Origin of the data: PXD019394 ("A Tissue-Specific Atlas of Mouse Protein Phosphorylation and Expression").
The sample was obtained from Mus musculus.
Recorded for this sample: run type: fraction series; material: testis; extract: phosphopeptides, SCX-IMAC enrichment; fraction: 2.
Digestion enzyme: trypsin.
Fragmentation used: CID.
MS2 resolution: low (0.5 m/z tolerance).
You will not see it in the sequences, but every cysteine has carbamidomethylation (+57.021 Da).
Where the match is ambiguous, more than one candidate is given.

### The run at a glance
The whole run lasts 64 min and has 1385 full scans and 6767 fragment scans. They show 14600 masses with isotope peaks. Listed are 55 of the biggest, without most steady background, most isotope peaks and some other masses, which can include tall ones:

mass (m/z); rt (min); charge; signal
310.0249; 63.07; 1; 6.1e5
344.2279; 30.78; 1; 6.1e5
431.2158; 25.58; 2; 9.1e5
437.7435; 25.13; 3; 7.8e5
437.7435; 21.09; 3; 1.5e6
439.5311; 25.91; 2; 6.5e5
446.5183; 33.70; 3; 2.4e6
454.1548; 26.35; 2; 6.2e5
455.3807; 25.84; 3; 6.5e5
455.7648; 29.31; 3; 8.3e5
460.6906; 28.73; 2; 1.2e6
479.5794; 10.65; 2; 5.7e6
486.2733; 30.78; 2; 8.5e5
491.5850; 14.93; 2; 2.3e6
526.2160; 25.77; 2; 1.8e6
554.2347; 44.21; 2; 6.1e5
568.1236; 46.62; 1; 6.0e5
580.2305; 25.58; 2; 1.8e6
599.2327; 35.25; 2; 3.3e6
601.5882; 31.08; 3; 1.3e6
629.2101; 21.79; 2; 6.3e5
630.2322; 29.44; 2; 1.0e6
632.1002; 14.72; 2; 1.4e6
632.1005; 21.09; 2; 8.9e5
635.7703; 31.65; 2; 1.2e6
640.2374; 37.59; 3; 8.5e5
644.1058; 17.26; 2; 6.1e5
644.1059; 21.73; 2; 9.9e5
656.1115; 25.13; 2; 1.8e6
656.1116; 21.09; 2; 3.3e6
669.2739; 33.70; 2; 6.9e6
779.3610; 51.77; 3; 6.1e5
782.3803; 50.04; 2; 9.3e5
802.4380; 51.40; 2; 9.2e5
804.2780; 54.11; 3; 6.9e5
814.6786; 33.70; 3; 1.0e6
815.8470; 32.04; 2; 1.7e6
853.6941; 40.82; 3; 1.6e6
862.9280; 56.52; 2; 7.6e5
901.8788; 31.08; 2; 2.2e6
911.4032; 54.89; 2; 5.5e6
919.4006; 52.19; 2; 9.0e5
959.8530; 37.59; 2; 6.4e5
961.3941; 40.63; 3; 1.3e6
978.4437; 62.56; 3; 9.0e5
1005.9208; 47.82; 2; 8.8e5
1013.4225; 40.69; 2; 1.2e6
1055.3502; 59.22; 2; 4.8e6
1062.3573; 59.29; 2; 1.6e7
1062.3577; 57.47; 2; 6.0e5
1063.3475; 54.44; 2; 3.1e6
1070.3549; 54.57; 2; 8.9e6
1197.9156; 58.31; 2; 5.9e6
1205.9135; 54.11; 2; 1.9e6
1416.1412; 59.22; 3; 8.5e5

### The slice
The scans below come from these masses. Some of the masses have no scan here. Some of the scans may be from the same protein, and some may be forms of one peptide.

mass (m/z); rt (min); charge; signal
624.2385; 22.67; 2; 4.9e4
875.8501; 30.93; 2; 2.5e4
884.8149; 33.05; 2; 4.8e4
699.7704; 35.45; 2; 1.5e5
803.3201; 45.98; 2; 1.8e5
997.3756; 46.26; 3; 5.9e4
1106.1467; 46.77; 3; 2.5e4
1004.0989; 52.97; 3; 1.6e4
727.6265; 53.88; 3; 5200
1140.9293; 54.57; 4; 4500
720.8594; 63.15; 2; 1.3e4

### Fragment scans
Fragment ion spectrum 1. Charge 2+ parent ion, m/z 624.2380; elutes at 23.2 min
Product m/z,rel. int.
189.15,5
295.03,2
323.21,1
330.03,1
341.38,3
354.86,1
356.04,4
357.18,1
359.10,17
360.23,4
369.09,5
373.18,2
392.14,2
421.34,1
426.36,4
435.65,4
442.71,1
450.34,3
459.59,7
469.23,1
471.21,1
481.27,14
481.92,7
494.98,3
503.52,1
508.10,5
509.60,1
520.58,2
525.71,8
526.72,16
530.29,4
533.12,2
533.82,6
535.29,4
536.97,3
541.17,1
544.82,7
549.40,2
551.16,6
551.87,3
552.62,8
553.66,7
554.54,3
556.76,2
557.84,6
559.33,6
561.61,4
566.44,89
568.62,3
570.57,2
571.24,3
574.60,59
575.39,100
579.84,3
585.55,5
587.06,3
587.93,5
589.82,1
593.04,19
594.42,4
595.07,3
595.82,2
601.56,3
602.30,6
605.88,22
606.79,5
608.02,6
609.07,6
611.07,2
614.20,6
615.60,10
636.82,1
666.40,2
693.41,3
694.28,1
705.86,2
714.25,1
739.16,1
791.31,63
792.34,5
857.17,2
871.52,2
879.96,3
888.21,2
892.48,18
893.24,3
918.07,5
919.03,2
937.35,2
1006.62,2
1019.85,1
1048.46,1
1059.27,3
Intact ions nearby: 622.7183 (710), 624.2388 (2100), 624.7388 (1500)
Peak labels: 575.39: precursor-H3PO4++, 791.31: y7, 593.04: y5, 892.48: y8, 359.10: b4-H3PO4, 481.27: y9-H3PO4++, 189.15: b2, 792.34: y7 M+1, 426.36: y4, 360.23: b4-H3PO4 M+1, 356.04: b3, 1059.27: y9, 693.41: y7-H3PO4, 357.18: b3 M+1
Sequence: STS[Phospho]TPTS[Phospho]PGPR
Reliability: 90%
Source protein: Ataxin-2-like protein (Atxn2l, Q7TQH0)

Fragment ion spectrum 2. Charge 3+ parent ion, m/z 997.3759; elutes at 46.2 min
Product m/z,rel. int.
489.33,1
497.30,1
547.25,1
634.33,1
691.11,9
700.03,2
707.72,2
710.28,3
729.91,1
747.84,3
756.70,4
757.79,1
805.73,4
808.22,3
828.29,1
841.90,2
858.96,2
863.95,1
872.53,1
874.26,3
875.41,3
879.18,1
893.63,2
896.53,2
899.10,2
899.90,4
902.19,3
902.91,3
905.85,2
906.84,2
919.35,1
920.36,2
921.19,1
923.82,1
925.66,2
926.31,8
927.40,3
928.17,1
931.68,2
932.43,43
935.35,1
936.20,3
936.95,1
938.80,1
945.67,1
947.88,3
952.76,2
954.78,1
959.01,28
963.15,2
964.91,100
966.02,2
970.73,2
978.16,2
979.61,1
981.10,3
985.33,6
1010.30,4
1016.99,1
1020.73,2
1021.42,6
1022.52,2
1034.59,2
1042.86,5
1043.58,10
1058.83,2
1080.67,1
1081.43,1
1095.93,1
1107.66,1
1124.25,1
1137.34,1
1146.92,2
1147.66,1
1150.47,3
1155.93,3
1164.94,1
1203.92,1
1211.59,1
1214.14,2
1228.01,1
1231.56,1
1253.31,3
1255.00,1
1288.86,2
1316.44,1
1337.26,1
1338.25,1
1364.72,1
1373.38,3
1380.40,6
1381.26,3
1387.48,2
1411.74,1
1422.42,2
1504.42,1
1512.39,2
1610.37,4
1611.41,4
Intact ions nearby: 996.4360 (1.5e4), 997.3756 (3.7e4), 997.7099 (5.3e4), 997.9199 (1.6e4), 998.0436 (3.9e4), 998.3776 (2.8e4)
Peak labels: no ion series assigned
Sequence: no peptide assigned

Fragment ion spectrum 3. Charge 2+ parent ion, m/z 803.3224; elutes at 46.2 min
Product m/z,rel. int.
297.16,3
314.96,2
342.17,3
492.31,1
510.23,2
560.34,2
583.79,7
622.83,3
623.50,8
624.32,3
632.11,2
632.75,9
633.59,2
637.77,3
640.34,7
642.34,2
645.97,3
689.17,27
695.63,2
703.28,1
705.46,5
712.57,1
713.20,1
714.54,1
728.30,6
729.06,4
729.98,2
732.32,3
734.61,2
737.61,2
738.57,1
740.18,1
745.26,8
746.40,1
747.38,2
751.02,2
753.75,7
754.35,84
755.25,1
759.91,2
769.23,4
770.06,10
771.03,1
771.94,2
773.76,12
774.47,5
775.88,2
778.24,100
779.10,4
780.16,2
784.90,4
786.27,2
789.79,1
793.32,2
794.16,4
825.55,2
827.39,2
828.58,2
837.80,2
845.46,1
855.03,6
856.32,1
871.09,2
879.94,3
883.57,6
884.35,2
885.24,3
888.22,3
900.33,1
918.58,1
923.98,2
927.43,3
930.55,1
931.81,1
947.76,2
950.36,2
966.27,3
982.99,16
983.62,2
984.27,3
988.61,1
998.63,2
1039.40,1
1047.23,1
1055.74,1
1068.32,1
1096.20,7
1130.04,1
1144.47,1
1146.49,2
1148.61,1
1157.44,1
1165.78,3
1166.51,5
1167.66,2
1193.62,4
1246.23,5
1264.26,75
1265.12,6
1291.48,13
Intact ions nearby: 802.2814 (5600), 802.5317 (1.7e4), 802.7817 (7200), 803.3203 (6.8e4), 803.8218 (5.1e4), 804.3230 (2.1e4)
Peak labels: 754.35: precursor-H3PO4++, 1264.26: y10, 689.17: y11++, 982.99: y7, 1291.48: b11, 632.75: y10++, 623.50: y10-H2O++ or b6, 1096.20: y8, 855.03: y6, 1265.12: y10 M+1, 1246.23: y10-H2O, 794.16: precursor-H2O++, 1193.62: b11-H3PO4, 342.17: b3, 885.24: y7-H3PO4, 314.96: y2, 510.23: b5
Sequence: DILPAIKDDT[Phospho]ES[Phospho]E
Reliability: 99%
Source protein: Putative uncharacterized protein TRPC5OS homolog (Trpc5os, Q3UHV4)

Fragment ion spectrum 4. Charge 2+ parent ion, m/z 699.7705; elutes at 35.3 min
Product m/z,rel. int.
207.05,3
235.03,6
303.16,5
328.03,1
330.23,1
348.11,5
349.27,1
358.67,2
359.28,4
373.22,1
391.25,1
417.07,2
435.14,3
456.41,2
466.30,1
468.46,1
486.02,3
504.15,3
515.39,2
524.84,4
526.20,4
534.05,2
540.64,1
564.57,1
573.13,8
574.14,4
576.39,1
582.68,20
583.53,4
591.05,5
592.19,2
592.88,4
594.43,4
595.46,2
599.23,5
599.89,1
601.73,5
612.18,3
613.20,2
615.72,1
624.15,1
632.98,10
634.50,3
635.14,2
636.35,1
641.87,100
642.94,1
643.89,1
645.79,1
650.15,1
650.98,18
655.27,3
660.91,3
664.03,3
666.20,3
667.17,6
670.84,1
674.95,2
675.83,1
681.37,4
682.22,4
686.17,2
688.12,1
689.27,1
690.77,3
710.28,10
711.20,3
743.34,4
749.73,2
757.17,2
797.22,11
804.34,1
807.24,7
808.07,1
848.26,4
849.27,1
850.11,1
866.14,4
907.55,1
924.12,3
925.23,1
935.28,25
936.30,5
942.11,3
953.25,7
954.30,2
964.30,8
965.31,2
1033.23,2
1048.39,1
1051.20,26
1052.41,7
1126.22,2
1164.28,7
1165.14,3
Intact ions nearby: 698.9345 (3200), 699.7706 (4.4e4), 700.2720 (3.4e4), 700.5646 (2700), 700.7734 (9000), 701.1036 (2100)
Peak labels: 1051.20: y9, 582.68: y10++, 650.98: precursor-H3PO4++, 797.22: y7, 710.28: y6, 964.30: y8, 1164.28: y10, 953.25: y9-H3PO4, 235.03: b2, 348.11: b3, 591.05: b6-H3PO4, 866.14: y8-H3PO4, 359.28: y3, 612.18: y6-H3PO4, 435.14: b4, 942.11: b9-H3PO4, 504.15: b5-H3PO4, 207.05: a2, 1165.14: y10 M+1, 711.20: y6 M+1, 965.31: y8 M+1, 417.07: b4-H2O, 592.19: b6-H3PO4 M+1, 954.30: y9-H3PO4 M+1
Sequence: SFISS[Phospho]SPSS[Phospho]PSR
Reliability: 60%
Could also be: SFISSS[Phospho]PSS[Phospho]PSR (20%); SFISS[Phospho]SPS[Phospho]SPSR (10%)
Source protein: Sorbin and SH3 domain containing 2 (Sorbs2, B2RXQ9)

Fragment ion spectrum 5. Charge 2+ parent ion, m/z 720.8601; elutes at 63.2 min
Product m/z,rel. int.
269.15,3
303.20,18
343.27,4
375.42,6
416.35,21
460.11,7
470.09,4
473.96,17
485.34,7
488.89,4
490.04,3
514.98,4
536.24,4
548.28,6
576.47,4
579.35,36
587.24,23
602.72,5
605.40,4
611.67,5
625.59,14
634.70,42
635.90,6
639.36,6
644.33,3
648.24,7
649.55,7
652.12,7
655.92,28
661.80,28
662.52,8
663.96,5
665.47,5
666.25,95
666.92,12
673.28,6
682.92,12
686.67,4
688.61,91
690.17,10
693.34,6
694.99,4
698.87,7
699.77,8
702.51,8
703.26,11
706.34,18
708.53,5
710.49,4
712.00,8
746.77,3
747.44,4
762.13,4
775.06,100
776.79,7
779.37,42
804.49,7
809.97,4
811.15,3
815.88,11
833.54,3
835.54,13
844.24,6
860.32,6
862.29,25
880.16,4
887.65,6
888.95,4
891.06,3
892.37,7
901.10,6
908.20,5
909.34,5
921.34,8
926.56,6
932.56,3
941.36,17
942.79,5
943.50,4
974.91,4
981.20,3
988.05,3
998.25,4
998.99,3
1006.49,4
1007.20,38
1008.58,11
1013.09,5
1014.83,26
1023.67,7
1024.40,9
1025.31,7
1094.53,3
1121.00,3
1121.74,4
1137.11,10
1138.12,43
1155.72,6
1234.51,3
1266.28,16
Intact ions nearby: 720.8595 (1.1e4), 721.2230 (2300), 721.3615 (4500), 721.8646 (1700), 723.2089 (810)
Peak labels: 775.06: b6, 666.25: y5, 634.70: y10++, 779.37: y6, 579.35: y4, 862.29: b7, 416.35: y3, 303.20: y2, 1266.28: b10, 1024.40: y8-NH3, 648.24: y5-H2O, 844.24: b7-H2O, 926.56: y7, 514.98: b4
Sequence: [Carbamyl]-ELNDFISYLQR
Reliability: 90%
Source protein: Protein disulfide-isomerase A3 (Pdia3, P27773)

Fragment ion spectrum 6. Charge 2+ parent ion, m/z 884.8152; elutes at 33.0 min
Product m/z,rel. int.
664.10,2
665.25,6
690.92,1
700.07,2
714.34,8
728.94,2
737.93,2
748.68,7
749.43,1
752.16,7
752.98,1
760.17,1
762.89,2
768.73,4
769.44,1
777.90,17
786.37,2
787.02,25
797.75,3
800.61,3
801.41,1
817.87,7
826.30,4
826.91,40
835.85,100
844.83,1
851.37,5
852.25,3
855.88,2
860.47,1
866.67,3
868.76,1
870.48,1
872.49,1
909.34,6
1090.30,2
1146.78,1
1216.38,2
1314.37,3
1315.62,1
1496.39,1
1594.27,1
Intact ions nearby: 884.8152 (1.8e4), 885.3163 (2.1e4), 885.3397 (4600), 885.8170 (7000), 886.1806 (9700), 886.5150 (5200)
Peak labels: 835.85: precursor-H3PO4++, 714.34: y11++, 909.34: y7, 665.25: y11-H3PO4++, 797.75: b13++, 1314.37: y10, 1216.38: y10-H3PO4
Sequence: S[Phospho]SSLGS[Phospho]T[Phospho]PHEELER
Reliability: 55%
Could also be: SSS[Phospho]LGS[Phospho]T[Phospho]PHEELER (15%)
Source protein: Eukaryotic translation initiation factor 4E transporter (Eif4enif1, Q9EST3), if the peptide is right

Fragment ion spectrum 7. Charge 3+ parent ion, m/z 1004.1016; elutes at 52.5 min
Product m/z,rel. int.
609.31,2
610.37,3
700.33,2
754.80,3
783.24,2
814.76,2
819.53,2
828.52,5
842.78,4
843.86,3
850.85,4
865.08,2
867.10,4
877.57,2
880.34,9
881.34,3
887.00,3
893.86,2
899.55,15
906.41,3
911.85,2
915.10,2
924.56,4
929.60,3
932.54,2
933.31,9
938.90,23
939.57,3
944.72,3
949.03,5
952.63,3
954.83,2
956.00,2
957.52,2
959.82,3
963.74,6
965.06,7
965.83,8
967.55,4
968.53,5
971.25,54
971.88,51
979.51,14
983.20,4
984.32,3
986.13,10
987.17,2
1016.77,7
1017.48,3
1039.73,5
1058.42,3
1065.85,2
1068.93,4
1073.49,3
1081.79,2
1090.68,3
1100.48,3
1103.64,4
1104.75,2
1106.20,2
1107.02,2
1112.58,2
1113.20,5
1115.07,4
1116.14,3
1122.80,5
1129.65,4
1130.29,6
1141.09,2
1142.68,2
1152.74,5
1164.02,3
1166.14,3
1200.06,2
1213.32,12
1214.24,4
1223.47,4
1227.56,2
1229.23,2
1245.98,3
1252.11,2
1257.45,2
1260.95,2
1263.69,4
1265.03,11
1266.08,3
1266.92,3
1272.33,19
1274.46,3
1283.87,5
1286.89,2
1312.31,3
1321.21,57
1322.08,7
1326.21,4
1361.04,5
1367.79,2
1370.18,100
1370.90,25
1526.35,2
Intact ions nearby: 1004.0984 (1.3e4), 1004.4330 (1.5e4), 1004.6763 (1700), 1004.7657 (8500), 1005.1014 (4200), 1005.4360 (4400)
Peak labels: 1370.18: b25++, 1321.21: b25-H3PO4++, 971.25: b7, 971.88: precursor-H3PO4+++, 899.55: y18++, 1213.32: b9, 1265.03: y24++, 880.34: y10, 1068.93: y21++, 1214.24: b9 M+1, 1263.69: b24-H3PO4++, 881.34: y10 M+1, 783.24: y9, 1257.45: y13, 911.85: b15-H3PO4++
Sequence: S[Phospho]FS[Phospho]PKS[Phospho]PLELGEKLS[Phospho]PLPGGPGAGDPR
Reliability: 95%
Source protein: NGFI-A-binding protein 2 (Nab2, Q61127)

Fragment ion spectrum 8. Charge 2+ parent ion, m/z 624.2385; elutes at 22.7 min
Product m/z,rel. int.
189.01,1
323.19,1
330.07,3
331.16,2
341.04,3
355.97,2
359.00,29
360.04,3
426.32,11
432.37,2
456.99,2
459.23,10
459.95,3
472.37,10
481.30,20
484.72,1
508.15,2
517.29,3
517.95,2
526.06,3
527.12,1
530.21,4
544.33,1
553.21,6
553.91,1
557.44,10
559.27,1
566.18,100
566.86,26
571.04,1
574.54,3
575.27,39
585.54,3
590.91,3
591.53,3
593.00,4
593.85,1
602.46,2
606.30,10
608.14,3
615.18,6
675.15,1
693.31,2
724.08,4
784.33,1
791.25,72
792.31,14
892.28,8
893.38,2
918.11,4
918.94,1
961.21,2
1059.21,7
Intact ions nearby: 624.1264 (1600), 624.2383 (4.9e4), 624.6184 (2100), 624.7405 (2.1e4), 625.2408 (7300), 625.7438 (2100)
Same precursor as scan 1. The peaks in common include that scan's y4, y5, y7, y8 and y9.
Peak labels: 791.25: y7, 575.27: precursor-H3PO4++, 359.00: b4-H3PO4, 481.30: y9-H3PO4++, 792.31: y7 M+1, 426.32: y4, 892.28: y8, 1059.21: y9, 615.18: precursor-H2O++, 593.00: y5, 530.21: y9++, 724.08: b7-H3PO4, 360.04: b4-H3PO4 M+1, 526.06: a5, 456.99: b4, 693.31: y7-H3PO4, 893.38: y8 M+1, 593.85: y5 M+1
Sequence: STS[Phospho]TPTS[Phospho]PGPR
Reliability: 95%
Source protein: Ataxin-2-like protein (Atxn2l, Q7TQH0)

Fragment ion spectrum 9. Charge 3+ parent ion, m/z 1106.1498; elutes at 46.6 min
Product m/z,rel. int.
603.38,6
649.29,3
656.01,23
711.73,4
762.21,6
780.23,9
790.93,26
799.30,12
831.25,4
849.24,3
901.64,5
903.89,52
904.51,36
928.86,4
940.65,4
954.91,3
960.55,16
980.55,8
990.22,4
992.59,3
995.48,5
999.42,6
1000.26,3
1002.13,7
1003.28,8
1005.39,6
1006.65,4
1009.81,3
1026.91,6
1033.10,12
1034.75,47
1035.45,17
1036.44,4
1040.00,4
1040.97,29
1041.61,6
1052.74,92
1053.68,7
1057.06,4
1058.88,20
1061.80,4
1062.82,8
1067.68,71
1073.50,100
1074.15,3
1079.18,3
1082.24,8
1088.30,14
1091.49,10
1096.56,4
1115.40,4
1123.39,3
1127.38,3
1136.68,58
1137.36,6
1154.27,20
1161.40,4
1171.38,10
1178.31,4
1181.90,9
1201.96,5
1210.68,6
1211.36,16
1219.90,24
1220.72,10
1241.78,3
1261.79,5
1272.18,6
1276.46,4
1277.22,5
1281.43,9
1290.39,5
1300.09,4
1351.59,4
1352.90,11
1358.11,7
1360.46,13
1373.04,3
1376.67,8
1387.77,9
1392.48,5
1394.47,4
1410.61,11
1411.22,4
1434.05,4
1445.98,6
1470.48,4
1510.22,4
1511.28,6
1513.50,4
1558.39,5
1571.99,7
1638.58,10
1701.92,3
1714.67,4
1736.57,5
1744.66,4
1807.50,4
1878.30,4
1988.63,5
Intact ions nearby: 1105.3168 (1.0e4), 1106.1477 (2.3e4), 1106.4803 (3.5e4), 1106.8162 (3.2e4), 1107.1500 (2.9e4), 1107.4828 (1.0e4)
Peak labels: 1073.50: precursor-H3PO4+++, 1052.74: y19++, 1136.68: y21++, 903.89: y16++, 790.93: y14++, 1219.90: y22++, 656.01: y11++ or b11++, 1154.27: y10, 960.55: y17++, 1211.36: y22-H2O++, 1088.30: y20++, 1360.46: y24++, 1033.10: b19-H3PO4++, 799.30: y7, 1410.61: y25++, 1638.58: b15-H3PO4, 1171.38: y22-H3PO4++, 780.23: b7-H3PO4, 1082.24: b19++, 1210.68: b22-H3PO4++, 603.38: y5, 1736.57: b15, 1115.40: b10-H3PO4, 954.91: b18-H3PO4++
Sequence: TVS[Phospho]ETS[Phospho]LS[Phospho]PAPSLPEAAQRPEEPVPEAMR
Reliability: 40%
Could also be: T[Phospho]VSETS[Phospho]LS[Phospho]PAPSLPEAAQRPEEPVPEAMR (25%); TVS[Phospho]ET[Phospho]SLS[Phospho]PAPSLPEAAQRPEEPVPEAMR (15%); T[Phospho]VSET[Phospho]SLS[Phospho]PAPSLPEAAQRPEEPVPEAMR (10%)
Source protein: Ras-associating and dilute domain-containing protein (Radil, Q69Z89)

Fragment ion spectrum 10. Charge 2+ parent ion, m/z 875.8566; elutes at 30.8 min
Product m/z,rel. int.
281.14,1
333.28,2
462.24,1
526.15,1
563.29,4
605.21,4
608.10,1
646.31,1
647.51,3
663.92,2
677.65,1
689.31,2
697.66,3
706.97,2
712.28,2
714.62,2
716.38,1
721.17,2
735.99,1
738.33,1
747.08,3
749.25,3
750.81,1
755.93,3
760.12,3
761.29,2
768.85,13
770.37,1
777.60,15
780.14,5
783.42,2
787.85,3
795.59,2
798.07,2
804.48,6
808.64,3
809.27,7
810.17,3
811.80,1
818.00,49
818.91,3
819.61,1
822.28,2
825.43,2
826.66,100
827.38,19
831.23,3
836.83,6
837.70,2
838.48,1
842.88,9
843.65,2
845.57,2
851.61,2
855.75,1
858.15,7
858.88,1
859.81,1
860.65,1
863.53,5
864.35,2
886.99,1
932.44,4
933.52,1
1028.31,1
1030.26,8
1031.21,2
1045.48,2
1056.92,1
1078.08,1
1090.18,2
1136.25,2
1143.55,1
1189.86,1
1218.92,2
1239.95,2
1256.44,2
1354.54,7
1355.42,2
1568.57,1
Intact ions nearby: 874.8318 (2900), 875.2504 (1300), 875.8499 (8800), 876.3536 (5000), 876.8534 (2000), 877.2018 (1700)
Peak labels: 826.66: precursor-H3PO4++, 1030.26: y9, 1354.54: y12, 863.53: y8, 563.29: y5, 932.44: y9-H3PO4, 755.93: y14-H3PO4++, 749.25: y7, 721.17: b7, 1045.48: y10-H3PO4, 1355.42: y12 M+1, 1031.21: y9 M+1, 864.35: y8 M+1, 933.52: y9-H3PO4 M+1
Sequence: AASS[Phospho]PNLS[Phospho]NGETESVK
Reliability: 90%
Source protein: Mitogen-activated protein kinase kinase kinase kinase 4 (Map4k4, P97820)

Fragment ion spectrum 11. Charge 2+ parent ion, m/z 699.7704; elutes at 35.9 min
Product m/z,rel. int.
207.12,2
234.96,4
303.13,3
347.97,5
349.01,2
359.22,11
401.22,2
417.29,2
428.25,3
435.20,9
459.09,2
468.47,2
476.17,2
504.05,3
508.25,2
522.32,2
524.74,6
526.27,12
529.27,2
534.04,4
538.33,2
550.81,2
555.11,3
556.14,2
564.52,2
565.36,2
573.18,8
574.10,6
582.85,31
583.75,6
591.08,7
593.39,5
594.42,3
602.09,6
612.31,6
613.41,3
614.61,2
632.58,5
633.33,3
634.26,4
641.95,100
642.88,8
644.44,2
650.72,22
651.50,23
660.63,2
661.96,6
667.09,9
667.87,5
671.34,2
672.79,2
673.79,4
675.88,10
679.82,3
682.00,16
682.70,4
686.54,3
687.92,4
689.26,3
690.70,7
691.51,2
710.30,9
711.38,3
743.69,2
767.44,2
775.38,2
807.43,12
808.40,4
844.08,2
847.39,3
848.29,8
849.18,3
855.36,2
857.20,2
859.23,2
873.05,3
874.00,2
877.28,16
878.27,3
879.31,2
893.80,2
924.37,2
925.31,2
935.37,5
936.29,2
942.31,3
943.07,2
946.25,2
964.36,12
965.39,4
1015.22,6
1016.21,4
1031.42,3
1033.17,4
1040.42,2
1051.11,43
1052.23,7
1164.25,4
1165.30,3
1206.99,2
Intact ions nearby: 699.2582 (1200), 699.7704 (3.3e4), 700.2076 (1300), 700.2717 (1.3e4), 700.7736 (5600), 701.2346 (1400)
Peak labels: 1051.11: y9, 582.85: y10++, 650.72: precursor-H3PO4++, 877.28: y7, 526.27: y4, 964.36: y8, 359.22: y3, 435.20: b4, 710.30: y6, 1052.23: y9 M+1, 612.31: y6-H3PO4, 965.39: y8 M+1, 942.31: b9-H3PO4, 689.26: b6, 428.25: y4-H3PO4, 613.41: y6-H3PO4 M+1, 711.38: y6 M+1, 878.27: y7 M+1, 671.34: b6-H2O, 859.23: y7-H2O, 855.36: b8-H2O, 207.12: a2, 522.32: b5, 508.25: y4-H2O, 775.38: b8-H3PO4
Sequence: SFISSS[Phospho]PSS[Phospho]PSR
Reliability: 95%
Source protein: Sorbin and SH3 domain containing 2 (Sorbs2, B2RXQ9)

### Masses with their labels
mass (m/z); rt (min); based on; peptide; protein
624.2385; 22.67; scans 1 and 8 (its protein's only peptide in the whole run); STS[Phospho]TPTS[Phospho]PGPR; Atxn2l (rests on one peptide)
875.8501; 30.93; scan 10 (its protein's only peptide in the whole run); AASS[Phospho]PNLS[Phospho]NGETESVK; Map4k4 (rests on one peptide)
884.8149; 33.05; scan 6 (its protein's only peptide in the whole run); S[Phospho]SSLGS[Phospho]T[Phospho]PHEELER (uncertain); Eif4enif1, if the peptide is right (rests on one peptide)
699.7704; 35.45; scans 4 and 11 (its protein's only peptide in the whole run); SFISSS[Phospho]PSS[Phospho]PSR; Sorbs2 (rests on one peptide)
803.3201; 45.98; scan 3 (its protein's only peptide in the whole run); DILPAIKDDT[Phospho]ES[Phospho]E; Trpc5os (rests on one peptide)
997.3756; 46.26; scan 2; no label; -
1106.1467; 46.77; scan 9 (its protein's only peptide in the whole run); TVS[Phospho]ETS[Phospho]LS[Phospho]PAPSLPEAAQRPEEPVPEAMR (site uncertain); Radil (rests on one peptide)
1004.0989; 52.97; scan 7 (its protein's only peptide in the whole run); S[Phospho]FS[Phospho]PKS[Phospho]PLELGEKLS[Phospho]PLPGGPGAGDPR; Nab2 (rests on one peptide)
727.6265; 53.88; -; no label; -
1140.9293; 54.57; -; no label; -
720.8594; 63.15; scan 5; [Carbamyl]-ELNDFISYLQR; Pdia3